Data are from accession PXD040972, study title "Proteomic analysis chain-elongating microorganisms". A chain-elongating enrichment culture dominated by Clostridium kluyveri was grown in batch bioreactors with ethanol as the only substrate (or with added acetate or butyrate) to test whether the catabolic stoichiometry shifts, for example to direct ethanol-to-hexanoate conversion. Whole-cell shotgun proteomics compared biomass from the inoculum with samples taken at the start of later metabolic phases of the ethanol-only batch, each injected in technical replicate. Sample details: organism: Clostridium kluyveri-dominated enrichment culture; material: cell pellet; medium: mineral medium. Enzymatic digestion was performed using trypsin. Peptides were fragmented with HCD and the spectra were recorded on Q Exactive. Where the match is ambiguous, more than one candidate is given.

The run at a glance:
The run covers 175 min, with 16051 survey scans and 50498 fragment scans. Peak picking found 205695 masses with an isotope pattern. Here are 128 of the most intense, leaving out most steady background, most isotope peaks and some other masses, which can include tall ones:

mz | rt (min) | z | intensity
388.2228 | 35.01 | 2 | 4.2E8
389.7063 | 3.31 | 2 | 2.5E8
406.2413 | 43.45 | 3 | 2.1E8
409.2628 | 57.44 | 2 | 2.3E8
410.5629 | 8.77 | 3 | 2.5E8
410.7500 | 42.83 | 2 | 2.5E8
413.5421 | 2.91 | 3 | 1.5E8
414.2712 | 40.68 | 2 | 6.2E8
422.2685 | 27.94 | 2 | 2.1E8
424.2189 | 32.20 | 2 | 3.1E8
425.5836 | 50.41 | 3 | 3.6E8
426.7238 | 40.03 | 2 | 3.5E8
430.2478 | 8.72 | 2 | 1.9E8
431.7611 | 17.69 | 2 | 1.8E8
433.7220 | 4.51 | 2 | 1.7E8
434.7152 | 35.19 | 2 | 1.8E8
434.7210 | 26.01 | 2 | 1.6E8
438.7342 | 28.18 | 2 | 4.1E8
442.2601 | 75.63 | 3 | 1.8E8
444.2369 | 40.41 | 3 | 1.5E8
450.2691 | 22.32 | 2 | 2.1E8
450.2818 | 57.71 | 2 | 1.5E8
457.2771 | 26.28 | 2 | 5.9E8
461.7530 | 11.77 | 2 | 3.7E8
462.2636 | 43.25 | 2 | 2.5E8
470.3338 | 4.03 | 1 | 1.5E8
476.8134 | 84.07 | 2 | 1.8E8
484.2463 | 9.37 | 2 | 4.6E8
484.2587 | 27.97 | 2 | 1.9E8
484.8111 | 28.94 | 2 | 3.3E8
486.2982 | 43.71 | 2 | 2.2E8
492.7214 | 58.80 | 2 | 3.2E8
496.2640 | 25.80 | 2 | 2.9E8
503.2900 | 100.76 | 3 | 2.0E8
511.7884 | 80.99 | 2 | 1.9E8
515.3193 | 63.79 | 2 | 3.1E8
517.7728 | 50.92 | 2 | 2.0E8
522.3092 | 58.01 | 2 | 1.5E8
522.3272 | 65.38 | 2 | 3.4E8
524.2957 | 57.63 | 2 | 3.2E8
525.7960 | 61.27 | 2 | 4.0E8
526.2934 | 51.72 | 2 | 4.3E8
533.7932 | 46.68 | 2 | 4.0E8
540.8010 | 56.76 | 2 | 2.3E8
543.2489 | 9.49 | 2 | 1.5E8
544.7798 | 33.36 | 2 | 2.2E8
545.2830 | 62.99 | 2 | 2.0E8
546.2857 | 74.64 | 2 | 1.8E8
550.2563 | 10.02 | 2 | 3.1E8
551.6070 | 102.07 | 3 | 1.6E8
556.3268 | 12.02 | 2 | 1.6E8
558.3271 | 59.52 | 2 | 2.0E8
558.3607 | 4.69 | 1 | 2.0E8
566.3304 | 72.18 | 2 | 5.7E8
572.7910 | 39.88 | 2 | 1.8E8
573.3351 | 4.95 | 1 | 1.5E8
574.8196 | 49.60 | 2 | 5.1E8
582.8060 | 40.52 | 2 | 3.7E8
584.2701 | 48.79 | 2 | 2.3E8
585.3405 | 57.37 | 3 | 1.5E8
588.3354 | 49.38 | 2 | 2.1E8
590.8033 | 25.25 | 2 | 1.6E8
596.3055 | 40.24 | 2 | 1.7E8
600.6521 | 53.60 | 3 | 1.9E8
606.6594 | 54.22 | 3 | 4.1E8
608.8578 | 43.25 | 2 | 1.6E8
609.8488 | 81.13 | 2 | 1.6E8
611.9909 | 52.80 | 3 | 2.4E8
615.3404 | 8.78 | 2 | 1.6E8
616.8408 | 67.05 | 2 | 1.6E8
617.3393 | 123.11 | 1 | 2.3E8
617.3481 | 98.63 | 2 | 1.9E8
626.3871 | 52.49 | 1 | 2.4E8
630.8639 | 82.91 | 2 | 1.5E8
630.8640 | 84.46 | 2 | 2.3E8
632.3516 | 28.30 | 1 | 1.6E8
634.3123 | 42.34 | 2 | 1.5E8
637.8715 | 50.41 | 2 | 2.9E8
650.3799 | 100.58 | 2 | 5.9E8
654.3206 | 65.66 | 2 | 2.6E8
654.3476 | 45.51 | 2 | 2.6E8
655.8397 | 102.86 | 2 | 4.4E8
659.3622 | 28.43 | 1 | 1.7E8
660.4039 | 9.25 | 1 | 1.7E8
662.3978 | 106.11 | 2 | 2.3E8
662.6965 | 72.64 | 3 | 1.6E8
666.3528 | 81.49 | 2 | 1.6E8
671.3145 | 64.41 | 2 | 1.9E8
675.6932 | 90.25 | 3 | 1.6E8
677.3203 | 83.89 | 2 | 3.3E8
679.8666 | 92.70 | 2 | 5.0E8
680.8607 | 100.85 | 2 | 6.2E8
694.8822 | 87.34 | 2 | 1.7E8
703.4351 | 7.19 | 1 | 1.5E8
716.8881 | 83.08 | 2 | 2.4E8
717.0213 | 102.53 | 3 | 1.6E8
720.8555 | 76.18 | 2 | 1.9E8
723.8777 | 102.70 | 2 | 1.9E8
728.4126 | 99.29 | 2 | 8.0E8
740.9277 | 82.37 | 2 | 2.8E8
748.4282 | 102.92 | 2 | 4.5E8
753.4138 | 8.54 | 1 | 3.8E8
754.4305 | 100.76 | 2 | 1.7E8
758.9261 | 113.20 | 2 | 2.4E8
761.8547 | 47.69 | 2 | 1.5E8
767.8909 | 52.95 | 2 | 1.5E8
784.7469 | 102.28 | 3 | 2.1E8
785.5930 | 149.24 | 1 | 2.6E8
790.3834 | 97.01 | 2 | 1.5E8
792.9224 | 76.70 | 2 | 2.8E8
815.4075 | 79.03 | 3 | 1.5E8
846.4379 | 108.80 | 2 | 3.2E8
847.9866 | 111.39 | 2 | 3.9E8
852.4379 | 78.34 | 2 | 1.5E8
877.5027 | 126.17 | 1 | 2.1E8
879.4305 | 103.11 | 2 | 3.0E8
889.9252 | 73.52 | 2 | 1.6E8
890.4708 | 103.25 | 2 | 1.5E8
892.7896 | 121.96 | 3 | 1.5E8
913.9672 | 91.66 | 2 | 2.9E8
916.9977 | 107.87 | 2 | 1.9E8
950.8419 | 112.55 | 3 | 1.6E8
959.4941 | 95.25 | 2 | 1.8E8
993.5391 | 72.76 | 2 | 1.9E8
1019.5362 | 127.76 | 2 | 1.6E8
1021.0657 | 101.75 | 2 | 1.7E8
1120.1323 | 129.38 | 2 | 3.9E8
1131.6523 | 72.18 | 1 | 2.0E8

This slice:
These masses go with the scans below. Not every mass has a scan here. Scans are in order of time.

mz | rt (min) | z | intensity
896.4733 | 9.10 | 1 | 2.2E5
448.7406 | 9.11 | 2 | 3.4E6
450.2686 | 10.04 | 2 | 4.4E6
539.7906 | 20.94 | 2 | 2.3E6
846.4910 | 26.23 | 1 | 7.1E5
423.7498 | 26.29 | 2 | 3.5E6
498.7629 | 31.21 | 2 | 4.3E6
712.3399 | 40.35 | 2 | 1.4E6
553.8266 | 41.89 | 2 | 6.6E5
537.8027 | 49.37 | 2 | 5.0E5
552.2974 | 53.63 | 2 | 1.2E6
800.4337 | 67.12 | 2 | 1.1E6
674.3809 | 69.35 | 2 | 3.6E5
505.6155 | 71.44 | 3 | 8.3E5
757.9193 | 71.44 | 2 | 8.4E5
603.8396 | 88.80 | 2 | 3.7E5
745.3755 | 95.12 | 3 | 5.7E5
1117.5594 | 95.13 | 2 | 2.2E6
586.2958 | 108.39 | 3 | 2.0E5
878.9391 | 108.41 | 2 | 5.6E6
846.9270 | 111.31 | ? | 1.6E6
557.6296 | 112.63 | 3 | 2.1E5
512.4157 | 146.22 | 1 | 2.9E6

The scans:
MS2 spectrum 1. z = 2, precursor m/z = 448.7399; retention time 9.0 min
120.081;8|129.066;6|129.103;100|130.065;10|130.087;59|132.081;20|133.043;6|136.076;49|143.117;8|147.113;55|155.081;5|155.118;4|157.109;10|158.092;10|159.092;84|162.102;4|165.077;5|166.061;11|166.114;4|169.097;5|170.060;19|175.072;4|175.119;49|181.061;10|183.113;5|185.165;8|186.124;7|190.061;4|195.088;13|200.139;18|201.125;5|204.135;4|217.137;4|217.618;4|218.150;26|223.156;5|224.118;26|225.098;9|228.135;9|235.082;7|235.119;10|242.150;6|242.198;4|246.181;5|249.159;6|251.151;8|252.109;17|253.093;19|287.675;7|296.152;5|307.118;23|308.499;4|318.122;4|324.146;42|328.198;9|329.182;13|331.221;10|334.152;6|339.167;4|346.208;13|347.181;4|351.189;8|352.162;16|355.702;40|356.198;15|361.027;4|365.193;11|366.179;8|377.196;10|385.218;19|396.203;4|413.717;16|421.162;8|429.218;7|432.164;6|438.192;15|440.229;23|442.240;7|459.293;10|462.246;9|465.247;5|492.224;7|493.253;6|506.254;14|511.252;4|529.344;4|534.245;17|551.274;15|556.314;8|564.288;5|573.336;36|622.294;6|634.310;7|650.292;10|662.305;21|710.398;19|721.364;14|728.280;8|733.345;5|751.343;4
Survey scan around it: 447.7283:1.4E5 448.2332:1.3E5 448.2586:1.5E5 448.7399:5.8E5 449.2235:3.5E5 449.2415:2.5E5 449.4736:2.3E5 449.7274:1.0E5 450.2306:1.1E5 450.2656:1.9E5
ID: WHNIQAK
Est. probability: 0.99
Peak assignments:
129.103  y1-H2O
130.087  y1-NH3
147.113  y1
159.092  Imm-W
200.139  y2-H2O
201.125  y2-NH3
218.150  y2
296.152  a2
324.146  b2
328.198  y3-H2O
329.182  y3-NH3
346.208  y3
355.702  y6++
365.193  int. HNI
421.162  b3-NH3
438.192  b3
440.229  precursor-NH3++
459.293  y4
493.253  int. HNIQ
534.245  b4-NH3
551.274  b4
556.314  y5-NH3
573.336  y5
662.305  b5-NH3
710.398  y6
733.345  b6-NH3

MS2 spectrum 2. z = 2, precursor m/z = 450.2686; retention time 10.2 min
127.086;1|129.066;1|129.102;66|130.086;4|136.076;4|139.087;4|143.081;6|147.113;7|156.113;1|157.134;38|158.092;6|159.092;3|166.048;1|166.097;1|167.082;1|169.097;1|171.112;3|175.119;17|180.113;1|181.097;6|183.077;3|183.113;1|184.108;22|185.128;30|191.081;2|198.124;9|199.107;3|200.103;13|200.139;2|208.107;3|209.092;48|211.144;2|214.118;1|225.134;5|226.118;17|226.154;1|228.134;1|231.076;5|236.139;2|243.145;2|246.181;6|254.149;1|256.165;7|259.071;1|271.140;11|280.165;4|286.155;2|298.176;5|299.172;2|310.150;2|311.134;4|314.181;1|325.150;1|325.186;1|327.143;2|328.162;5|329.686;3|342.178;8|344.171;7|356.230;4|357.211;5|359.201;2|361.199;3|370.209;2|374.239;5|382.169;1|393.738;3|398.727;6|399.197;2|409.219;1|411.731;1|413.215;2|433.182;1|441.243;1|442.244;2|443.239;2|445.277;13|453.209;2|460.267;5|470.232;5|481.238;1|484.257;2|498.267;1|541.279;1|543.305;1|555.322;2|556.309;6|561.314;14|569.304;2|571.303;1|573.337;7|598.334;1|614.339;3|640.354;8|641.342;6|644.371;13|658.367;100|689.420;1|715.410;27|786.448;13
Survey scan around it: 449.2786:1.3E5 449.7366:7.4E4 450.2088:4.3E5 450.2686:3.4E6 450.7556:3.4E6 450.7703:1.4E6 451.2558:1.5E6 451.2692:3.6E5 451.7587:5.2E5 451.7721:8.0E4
ID: LAAAQAQVK
Est. probability: 0.99
Peak assignments:
129.102  y1-H2O
130.086  y1-NH3
147.113  y1
157.134  a2
185.128  b2
214.118  int. AAA
246.181  y2
256.165  b3
271.140  int. AAQ
299.172  int. AQV
328.162  int. QAQ
342.178  int. AAAQ
356.230  y3-H2O
357.211  y3-NH3
374.239  y3
399.197  int. AQAQ
445.277  y4
556.309  y5-NH3
573.337  y5
644.371  y6
715.410  y7
786.448  y8

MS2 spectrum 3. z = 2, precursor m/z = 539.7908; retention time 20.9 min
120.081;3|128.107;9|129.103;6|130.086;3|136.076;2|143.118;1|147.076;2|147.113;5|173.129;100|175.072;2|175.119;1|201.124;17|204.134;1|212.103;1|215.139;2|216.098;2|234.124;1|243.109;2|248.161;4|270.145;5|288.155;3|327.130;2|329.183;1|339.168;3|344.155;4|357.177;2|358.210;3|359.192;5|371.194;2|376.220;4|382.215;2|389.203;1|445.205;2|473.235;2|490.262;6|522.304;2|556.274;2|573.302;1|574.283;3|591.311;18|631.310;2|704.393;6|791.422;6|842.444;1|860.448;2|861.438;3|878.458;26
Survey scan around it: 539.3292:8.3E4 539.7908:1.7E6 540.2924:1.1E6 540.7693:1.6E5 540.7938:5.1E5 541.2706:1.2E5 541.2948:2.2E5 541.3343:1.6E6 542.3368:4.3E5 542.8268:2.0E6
ID: SISSITNQTK
Est. probability: 0.99
Peak assignments:
129.103  y1-H2O
130.086  y1-NH3
147.076  int. SS-CO
147.113  y1
173.129  a2
175.072  int. SS
201.124  b2
215.139  int. IT
216.098  int. TN
243.109  int. NQ
248.161  y2
270.145  b3-H2O
288.155  b3
329.183  int. ITN
344.155  int. TNQ
357.177  b4-H2O
358.210  y3-H2O
359.192  y3-NH3
376.220  y3
389.203  int. SSIT
445.205  int. TNQT
473.235  y4-NH3
490.262  y4
573.302  y5-H2O
574.283  y5-NH3
591.311  y5
704.393  y6
791.422  y7
860.448  y8-H2O
861.438  y8-NH3
878.458  y8

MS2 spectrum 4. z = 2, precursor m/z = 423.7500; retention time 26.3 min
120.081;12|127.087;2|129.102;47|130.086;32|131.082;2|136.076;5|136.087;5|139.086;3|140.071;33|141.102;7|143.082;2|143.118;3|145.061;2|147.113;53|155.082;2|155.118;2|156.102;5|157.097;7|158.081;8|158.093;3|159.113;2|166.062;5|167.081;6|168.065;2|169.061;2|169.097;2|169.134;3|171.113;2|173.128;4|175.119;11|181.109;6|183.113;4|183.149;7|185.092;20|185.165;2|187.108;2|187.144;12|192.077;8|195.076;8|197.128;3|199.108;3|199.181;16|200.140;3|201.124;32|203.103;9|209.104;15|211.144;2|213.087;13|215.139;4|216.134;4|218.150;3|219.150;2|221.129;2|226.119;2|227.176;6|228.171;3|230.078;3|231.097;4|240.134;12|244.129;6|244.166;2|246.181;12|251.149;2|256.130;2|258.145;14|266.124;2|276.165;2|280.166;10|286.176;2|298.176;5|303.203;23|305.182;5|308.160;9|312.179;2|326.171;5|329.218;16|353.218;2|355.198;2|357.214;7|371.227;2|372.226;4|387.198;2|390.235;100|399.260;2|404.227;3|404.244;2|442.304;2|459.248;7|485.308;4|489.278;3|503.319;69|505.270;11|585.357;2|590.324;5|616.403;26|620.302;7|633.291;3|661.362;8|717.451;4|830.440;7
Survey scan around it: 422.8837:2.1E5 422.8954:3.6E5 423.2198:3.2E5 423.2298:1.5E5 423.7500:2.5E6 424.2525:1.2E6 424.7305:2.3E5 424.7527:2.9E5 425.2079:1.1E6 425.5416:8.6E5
ID: ETIISGVK
Est. probability: 0.99
Peak assignments:
129.102  y1-H2O
130.086  y1-NH3
145.061  int. SG
147.113  y1
157.097  int. GV
173.128  int. IS-CO
183.113  int. IS-H2O
187.108  y4-NH3++
187.144  int. TI-CO
197.128  int. TI-H2O
199.181  int. II-CO
201.124  int. IS
203.103  a2
213.087  b2-H2O
215.139  int. TI
226.119  int. SGV-H2O
227.176  int. II
228.171  y2-H2O
231.097  b2
240.134  int. ISG-H2O
244.129  int. SGV
246.181  y2
258.145  int. ISG
286.176  y3-NH3
303.203  y3
326.171  b3-H2O
357.214  int. ISGV
371.227  int. IISG
372.226  y4-H2O
390.235  y4
485.308  y5-H2O
503.319  y5
616.403  y6
717.451  y7

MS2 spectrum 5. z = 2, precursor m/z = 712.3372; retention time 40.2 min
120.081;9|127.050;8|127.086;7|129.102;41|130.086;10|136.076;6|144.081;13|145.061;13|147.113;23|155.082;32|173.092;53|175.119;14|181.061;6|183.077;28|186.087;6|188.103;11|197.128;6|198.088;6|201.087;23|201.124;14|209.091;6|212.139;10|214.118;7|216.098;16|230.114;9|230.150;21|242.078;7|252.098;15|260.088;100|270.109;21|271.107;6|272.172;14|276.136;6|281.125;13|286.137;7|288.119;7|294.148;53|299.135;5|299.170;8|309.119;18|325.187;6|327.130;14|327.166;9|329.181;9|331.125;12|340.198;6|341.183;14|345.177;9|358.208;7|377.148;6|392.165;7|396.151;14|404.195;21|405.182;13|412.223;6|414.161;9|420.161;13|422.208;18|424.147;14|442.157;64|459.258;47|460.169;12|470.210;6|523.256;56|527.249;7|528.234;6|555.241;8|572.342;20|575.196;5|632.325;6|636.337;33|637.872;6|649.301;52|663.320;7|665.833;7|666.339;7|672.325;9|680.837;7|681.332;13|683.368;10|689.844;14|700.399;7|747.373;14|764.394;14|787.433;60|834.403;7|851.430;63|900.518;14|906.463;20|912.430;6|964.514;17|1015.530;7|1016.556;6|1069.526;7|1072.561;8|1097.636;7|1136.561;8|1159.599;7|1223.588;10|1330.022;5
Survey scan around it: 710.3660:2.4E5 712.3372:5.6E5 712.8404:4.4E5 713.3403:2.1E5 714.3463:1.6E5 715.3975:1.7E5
ID: EASGDISQITQM[Oxidation]K
Est. probability: 0.75
Next best: something unlisted (confidence 0.25)
Peak assignments:
129.102  y1-H2O
130.086  y1-NH3
147.113  y1
173.092  a2
183.077  b2-H2O
198.088  int. ASG-H2O
201.087  b2
216.098  int. ASG
230.150  y2-CH4SO
242.078  int. SGD-H2O
260.088  int. SGD
270.109  b3-H2O
276.136  y2-H2O
288.119  b3
294.148  y2
327.130  b4-H2O
329.181  int. ISQ
331.125  int. ASGD
358.208  y3-CH4SO
377.148  int. TQM[Oxidation]
404.195  y3-H2O
405.182  y3-NH3
422.208  y3
442.157  b5-H2O
459.258  y4-CH4SO
460.169  b5
523.256  y4
555.241  b6-H2O
572.342  y5-CH4SO
636.337  y5
700.399  y6-CH4SO
747.373  y6-NH3
764.394  y6
787.433  y7-CH4SO
834.403  y7-NH3
851.430  y7
900.518  y8-CH4SO
964.514  y8
1072.561  y10-CH4SO
1136.561  y10
1159.599  y11-CH4SO
1223.588  y11

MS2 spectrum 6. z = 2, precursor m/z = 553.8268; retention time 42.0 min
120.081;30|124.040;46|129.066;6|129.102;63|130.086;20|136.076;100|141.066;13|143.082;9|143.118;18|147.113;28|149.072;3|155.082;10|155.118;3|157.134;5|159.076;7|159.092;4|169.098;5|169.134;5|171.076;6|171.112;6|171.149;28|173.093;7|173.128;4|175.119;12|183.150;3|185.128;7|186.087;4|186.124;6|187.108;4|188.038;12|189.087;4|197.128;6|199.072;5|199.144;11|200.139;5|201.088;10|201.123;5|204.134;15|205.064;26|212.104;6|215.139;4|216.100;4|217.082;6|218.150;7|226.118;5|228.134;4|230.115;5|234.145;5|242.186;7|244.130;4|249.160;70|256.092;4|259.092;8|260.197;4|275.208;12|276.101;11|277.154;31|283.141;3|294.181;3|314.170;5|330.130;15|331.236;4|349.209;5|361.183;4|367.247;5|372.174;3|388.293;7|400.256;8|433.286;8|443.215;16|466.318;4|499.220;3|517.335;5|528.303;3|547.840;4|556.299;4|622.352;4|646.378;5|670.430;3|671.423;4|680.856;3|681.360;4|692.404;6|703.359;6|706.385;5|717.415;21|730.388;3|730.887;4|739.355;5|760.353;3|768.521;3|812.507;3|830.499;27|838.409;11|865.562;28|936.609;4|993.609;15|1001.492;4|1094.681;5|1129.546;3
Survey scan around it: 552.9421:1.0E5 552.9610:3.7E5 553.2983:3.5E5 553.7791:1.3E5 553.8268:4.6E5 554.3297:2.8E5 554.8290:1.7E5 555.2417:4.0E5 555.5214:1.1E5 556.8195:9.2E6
ID: LYLAEEIKK
Est. probability: 0.99
Peak assignments:
129.102  y1-H2O
130.086  y1-NH3
136.076  Imm-Y
147.113  y1
249.160  a2
275.208  y2
277.154  b2
314.170  int. LAE
330.130  int. AEE
372.174  int. EEI
388.293  y3
443.215  int. LAEE
517.335  y4
646.378  y5
717.415  y6
830.499  y7

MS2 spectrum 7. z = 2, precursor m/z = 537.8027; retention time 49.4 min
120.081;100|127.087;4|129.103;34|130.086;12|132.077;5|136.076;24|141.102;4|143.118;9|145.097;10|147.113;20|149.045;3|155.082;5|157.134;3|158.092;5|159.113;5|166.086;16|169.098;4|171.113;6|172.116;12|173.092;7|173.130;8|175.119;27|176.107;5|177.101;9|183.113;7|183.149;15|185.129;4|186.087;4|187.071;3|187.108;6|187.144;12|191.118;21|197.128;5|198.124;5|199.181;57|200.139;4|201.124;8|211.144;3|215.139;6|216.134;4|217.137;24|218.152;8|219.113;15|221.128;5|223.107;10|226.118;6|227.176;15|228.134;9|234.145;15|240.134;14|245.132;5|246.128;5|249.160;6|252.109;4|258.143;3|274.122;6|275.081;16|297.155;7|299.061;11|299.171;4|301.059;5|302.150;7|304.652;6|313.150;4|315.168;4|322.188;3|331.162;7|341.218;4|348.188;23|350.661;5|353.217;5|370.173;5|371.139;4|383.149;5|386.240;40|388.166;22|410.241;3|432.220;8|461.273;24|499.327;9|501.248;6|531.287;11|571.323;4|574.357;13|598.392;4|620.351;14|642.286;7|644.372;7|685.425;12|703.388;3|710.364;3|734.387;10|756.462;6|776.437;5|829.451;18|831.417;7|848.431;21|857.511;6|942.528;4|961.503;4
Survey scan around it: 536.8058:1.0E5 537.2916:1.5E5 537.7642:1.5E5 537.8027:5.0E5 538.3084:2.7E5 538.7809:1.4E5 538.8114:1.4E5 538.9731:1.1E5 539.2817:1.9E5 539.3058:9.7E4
ID: LLNC[Carbamidomethyl]IINSK
Est. probability: 0.99
Peak assignments:
129.103  y1-H2O
130.086  y1-NH3
147.113  y1
199.181  a2
216.134  y2-H2O
227.176  b2
234.145  y2
297.155  int. INS-H2O
315.168  int. INS
331.162  y3-NH3
341.218  b3
348.188  y3
388.166  int. LNC[Carbamidomethyl]
461.273  y4
501.248  b4
574.357  y5
734.387  y6
848.431  y7

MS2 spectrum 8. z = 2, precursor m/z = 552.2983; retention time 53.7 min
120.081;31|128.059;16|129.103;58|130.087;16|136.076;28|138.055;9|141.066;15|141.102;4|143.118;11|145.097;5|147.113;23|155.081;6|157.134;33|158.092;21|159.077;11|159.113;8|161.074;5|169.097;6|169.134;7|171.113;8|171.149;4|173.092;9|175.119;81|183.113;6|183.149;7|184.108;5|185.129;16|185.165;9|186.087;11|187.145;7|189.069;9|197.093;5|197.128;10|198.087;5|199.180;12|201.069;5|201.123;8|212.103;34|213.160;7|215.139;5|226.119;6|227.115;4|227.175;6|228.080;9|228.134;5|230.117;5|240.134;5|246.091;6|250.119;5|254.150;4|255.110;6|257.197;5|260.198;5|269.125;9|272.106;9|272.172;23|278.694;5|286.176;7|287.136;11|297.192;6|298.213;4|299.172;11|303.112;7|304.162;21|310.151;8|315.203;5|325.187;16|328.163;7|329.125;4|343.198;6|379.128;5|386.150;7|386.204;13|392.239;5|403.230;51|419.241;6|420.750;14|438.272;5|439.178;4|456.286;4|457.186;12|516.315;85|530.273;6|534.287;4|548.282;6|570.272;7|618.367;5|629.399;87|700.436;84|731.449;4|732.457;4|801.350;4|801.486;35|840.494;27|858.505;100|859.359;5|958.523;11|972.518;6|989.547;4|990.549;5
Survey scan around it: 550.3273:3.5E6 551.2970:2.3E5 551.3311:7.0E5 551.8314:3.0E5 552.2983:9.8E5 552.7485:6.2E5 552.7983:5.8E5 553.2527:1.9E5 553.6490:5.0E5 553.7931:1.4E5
ID: GGMGTALIVER
Est. probability: 0.99
Peak assignments:
141.066  int. GT-H2O
145.097  int. TA-CO
155.081  int. TA-H2O
157.134  int. AL-CO
158.092  y1-NH3
159.077  int. GT
161.074  int. GM-CO
173.092  int. TA
175.119  y1
185.129  int. AL
185.165  int. IV-CO
189.069  int. GM
199.180  int. LI-CO
213.160  int. IV
227.175  int. LI
228.080  b3-H2O
246.091  b3
286.176  int. TAL
287.136  y2-NH3
298.213  int. ALI
303.112  b4
304.162  y2
315.203  y5++
343.198  int. GTAL
386.150  b5-H2O
386.204  y3-NH3
392.239  y7-H2O++
403.230  y3
420.750  y8-H2O++
457.186  b6-H2O
516.315  y4
570.272  b7-H2O
629.399  y5
700.436  y6
801.486  y7
840.494  y8-H2O
858.505  y8
972.518  y9-NH3
989.547  y9
990.549  y9 iso1

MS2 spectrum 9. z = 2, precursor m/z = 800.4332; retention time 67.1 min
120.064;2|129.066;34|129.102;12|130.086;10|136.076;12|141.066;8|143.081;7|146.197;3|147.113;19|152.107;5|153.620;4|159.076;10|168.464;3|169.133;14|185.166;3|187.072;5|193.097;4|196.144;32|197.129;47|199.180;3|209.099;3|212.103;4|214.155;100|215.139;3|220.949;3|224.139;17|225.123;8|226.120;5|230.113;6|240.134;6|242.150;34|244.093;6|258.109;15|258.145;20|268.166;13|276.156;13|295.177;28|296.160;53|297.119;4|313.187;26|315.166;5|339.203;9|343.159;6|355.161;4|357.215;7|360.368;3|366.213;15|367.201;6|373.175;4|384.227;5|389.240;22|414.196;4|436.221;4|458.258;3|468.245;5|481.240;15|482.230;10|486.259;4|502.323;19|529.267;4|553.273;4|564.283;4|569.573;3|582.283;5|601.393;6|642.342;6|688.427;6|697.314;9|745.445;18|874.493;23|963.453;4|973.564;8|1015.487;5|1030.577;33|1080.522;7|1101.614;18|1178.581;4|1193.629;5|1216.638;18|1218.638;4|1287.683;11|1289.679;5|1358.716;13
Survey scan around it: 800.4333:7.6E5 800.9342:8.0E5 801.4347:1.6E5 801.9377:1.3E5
ID: QIAAN[Deamidated]AGVEGSVIIEK
Est. probability: 0.99
Peak assignments:
129.066  int. AG
129.102  y1-H2O
130.086  y1-NH3
143.081  int. AA
147.113  y1
159.076  int. AN[Deamidated]-CO
187.072  int. AN[Deamidated]
214.155  a2
224.139  b2-H2O
225.123  b2-NH3
242.150  b2
244.093  int. N[Deamidated]AG
258.109  int. AAN[Deamidated]
258.145  y2-H2O
276.156  y2
295.177  b3-H2O
296.160  b3-NH3
313.187  b3
343.159  int. N[Deamidated]AGV
357.215  int. GSVI
366.213  b4-H2O
367.201  b4-NH3
373.175  int. VEGS
384.227  b4
389.240  y3
481.240  b5-H2O
482.230  b5-NH3
502.323  y4
601.393  y5
688.427  y6
745.445  y7
874.493  y8
973.564  y9
1030.577  y10
1080.522  b12-H2O
1101.614  y11
1193.629  b13-H2O
1216.638  y12
1287.683  y13
1358.716  y14

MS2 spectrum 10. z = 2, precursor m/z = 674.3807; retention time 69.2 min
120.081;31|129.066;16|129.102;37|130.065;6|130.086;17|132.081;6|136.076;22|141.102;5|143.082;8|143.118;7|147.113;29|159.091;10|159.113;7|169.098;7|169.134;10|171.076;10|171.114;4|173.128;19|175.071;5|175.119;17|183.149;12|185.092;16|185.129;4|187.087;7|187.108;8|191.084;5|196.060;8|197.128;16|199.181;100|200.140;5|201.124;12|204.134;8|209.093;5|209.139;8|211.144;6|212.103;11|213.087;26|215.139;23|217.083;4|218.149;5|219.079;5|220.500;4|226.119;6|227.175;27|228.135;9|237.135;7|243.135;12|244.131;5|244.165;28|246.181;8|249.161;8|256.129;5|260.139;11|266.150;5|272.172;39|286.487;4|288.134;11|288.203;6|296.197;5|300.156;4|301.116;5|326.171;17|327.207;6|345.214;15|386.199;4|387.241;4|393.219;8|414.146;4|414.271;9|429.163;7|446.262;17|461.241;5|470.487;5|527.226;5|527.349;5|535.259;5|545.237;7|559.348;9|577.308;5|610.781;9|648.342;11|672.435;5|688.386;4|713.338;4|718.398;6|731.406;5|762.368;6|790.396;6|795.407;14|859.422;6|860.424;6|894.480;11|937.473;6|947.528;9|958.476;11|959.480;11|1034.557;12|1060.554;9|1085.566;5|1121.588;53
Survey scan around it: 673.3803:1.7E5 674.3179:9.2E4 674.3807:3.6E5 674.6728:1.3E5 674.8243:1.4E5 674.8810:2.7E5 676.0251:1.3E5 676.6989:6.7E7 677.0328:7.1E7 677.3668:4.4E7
ID: LISSGSMLITTPK
Est. probability: 0.99
Peak assignments:
129.102  y1-H2O
130.086  y1-NH3
147.113  y1
199.181  a2
227.175  b2
244.165  y2
296.197  b3-H2O
300.156  int. TTP
327.207  y3-H2O
345.214  y3
446.262  y4
559.348  y5
672.435  y6
947.528  y9
1034.557  y10
1121.588  y11

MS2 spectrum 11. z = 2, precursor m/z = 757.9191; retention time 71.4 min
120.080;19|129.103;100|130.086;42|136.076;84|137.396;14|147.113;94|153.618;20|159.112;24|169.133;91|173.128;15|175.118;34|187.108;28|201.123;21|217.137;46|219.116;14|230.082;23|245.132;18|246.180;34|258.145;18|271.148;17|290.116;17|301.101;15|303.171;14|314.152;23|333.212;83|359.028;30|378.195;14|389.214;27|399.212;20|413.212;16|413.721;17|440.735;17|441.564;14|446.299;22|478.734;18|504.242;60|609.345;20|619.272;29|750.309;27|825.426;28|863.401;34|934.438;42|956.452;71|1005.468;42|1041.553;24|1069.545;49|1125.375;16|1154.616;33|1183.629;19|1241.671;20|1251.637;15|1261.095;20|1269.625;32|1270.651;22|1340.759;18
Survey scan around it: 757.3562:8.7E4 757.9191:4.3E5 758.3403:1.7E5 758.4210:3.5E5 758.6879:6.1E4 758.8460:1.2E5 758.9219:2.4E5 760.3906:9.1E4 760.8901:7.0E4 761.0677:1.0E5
ID: NRQPLSEMLISVK
Est. probability: 0.99
Peak assignments:
129.103  y1-H2O
130.086  y1-NH3
147.113  y1
246.180  y2
271.148  b2
333.212  y3
399.212  b3
413.212  b7++
446.299  y4
478.734  b8++
609.345  b5
825.426  b7
956.452  b8
1041.553  a9
1069.545  b9
1251.637  b11-H2O

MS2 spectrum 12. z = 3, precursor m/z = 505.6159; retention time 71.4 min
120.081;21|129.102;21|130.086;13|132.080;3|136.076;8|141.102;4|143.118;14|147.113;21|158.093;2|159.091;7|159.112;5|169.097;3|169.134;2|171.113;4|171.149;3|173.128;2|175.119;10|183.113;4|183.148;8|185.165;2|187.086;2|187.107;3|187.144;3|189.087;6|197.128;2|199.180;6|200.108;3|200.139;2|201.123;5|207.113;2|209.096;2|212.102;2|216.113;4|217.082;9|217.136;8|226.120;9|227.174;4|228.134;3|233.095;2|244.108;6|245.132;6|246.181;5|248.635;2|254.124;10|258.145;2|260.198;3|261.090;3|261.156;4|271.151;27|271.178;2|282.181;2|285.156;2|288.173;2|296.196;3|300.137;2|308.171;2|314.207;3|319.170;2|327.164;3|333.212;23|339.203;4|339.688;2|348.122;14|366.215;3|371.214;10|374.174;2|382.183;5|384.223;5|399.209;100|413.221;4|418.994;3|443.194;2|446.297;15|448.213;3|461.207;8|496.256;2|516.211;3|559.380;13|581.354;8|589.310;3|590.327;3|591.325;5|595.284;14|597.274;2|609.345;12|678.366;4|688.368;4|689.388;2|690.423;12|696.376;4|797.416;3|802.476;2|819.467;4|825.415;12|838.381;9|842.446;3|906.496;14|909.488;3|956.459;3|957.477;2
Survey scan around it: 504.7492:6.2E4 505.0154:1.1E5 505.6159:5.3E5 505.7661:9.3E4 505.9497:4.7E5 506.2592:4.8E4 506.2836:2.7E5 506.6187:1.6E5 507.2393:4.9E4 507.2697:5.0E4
Same neutral mass as scan 11, in a different charge state and at about the same time. Shared peaks include that scan's b3, b5, b7, b8, y1, y2, y3 and y4.
ID: NRQPLSEMLISVK
Est. probability: 0.99
Peak assignments:
129.102  y1-H2O
130.086  y1-NH3
147.113  y1
159.112  int. SV-CO
169.097  int. SV-H2O
173.128  int. LS-CO
183.113  int. LS-H2O
187.107  int. SV
189.087  int. SE-CO
199.180  int. LI-CO
200.108  b3++
201.123  int. LS
217.082  int. SE
217.136  int. ML-CO
226.120  int. QP
227.174  int. LI
233.095  int. EM-CO
245.132  int. ML
246.181  y2
248.635  b4++
254.124  b2-NH3
261.090  int. EM
271.151  b2
296.196  int. LIS-H2O
314.207  int. LIS
333.212  y3
339.203  int. QPL
339.688  b6-H2O++
348.122  int. SEM
371.214  a3
374.174  int. EML
382.183  b3-NH3
399.209  b3
446.297  y4
461.207  int. LSEM
496.256  b4
559.380  y5
581.354  a5
609.345  b5
678.366  b6-H2O
690.423  y6
696.376  b6
819.467  y7
825.415  b7
906.496  y8
956.459  b8

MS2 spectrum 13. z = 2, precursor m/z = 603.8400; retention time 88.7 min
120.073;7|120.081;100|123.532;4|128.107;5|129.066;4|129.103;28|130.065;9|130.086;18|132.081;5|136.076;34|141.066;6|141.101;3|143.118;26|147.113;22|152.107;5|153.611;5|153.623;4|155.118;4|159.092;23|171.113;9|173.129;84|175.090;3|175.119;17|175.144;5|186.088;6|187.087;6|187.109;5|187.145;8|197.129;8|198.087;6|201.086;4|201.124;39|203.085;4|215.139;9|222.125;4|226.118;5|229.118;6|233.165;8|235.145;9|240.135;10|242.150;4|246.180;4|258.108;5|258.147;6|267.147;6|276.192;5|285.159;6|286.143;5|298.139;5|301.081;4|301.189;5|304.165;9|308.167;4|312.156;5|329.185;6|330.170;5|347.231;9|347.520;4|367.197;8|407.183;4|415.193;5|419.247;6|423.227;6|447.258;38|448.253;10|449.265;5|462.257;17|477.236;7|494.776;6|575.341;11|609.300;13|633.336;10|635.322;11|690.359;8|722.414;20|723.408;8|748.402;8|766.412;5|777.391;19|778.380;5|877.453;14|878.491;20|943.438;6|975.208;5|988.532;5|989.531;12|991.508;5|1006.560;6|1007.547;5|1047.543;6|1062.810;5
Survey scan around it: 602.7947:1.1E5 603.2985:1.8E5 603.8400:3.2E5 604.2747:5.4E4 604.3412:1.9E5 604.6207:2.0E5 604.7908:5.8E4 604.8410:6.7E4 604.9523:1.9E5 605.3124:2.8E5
ID: SLQGVFLDTVK
Est. probability: 0.99
Peak assignments:
120.081  Imm-F
129.103  y1-H2O
130.086  y1-NH3
147.113  y1
173.129  a2
201.124  b2
246.180  y2
301.189  a3
304.165  int. GVF
312.156  b3-NH3
329.185  b3
347.231  y3
462.257  y4
477.236  int. FLDT
494.776  y9-H2O++
575.341  y5
722.414  y6
878.491  y8
989.531  y9-NH3
1006.560  y9

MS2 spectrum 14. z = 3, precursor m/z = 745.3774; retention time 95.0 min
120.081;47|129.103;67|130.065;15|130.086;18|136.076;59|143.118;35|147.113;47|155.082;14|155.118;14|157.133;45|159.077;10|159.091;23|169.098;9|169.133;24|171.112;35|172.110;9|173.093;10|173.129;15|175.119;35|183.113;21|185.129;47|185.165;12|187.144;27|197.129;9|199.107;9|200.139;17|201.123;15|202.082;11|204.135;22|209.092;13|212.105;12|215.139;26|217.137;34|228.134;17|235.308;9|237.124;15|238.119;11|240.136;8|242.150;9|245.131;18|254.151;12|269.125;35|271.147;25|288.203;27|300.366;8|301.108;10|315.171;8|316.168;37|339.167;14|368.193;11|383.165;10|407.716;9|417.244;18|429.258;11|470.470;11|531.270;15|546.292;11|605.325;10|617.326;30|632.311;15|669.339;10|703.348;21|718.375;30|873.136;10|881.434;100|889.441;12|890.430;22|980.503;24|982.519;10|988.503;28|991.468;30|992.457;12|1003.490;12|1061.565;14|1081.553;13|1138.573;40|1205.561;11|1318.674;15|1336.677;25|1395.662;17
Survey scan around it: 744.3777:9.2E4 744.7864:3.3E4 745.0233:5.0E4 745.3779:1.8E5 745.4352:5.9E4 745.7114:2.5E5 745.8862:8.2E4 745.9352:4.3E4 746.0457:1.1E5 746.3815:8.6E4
ID: ALMISNPGNPTGTVYTAEELR
Est. probability: 0.99
Peak assignments:
136.076  Imm-Y
157.133  a2
175.119  y1
185.129  b2
269.125  int. NPG
288.203  y2
316.168  b3
383.165  int. NPGN
417.244  y3
429.258  b4
546.292  y4
617.326  y5
718.375  y6
881.434  y7
980.503  y8
1081.553  y9
1138.573  y10
1318.674  y12-H2O
1336.677  y12

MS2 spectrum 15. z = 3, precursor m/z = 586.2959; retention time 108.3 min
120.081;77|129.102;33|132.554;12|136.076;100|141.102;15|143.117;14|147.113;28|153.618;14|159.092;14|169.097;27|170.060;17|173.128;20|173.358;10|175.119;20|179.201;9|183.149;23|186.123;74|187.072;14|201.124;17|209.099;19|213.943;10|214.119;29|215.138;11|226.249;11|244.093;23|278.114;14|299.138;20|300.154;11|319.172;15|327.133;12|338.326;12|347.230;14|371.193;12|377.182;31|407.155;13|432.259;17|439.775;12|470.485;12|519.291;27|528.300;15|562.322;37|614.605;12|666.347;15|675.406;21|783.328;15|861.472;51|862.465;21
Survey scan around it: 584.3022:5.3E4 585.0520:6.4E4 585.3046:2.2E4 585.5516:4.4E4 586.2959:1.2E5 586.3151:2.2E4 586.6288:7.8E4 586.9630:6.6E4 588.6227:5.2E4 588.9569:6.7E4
ID: NVYYNEIDALTNSIK
Est. probability: 0.99
Peak assignments:
129.102  y1-H2O
136.076  Imm-Y
147.113  y1
186.123  a2
214.119  b2
300.154  int. IDA
347.230  y3
377.182  b3
407.155  int. YNE
562.322  y5
675.406  y6
783.328  b6
861.472  y8

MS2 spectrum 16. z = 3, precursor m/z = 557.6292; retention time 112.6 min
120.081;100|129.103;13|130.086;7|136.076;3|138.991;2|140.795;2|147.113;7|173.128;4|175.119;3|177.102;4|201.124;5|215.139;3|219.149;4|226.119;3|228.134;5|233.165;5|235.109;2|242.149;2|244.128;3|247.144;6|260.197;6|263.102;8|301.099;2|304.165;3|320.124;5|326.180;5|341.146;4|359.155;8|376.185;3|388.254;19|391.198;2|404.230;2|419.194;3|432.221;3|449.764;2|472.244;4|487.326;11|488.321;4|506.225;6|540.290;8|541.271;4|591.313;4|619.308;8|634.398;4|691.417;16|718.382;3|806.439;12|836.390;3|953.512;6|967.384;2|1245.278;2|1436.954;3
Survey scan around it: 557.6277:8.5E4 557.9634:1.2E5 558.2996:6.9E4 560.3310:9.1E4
ID: N[Deamidated]KDIFVFDGFVGALK
Est. probability: 0.98
Peak assignments:
120.081  Imm-F
129.103  y1-H2O
130.086  y1-NH3
147.113  y1
219.149  int. FV-CO
226.119  b2-H2O
228.134  int. VGA
235.109  int. FD-CO
242.149  int. GAL
244.128  b2
247.144  int. FV
260.197  y2
263.102  int. FD
304.165  int. GFV
320.124  int. FDG
341.146  b3-H2O
359.155  b3
376.185  int. DIF
388.254  y4
419.194  int. VFDG
472.244  b4
487.326  y5
591.313  y11-H2O++
619.308  b5
634.398  y6
691.417  y7
718.382  b6
806.439  y8
953.512  y9

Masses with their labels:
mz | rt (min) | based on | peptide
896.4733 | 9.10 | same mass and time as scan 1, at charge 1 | WHNIQAK
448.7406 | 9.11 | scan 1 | WHNIQAK
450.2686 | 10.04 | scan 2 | LAAAQAQVK
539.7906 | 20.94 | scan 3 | SISSITNQTK
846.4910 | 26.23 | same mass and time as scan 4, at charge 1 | ETIISGVK
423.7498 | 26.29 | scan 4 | ETIISGVK
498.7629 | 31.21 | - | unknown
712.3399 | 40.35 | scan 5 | EASGDISQITQM[Oxidation]K (uncertain)
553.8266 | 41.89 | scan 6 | LYLAEEIKK
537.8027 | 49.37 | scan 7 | LLNC[Carbamidomethyl]IINSK
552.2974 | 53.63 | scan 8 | GGMGTALIVER
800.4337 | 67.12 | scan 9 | QIAAN[Deamidated]AGVEGSVIIEK
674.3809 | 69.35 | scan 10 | LISSGSMLITTPK
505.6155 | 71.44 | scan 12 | NRQPLSEMLISVK
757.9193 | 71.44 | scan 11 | NRQPLSEMLISVK
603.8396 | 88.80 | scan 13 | SLQGVFLDTVK
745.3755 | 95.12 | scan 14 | ALMISNPGNPTGTVYTAEELR
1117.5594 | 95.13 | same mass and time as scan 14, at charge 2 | ALMISNPGNPTGTVYTAEELR
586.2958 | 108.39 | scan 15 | NVYYNEIDALTNSIK
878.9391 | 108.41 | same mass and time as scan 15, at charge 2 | NVYYNEIDALTNSIK
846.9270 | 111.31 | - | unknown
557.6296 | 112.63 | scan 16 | N[Deamidated]KDIFVFDGFVGALK
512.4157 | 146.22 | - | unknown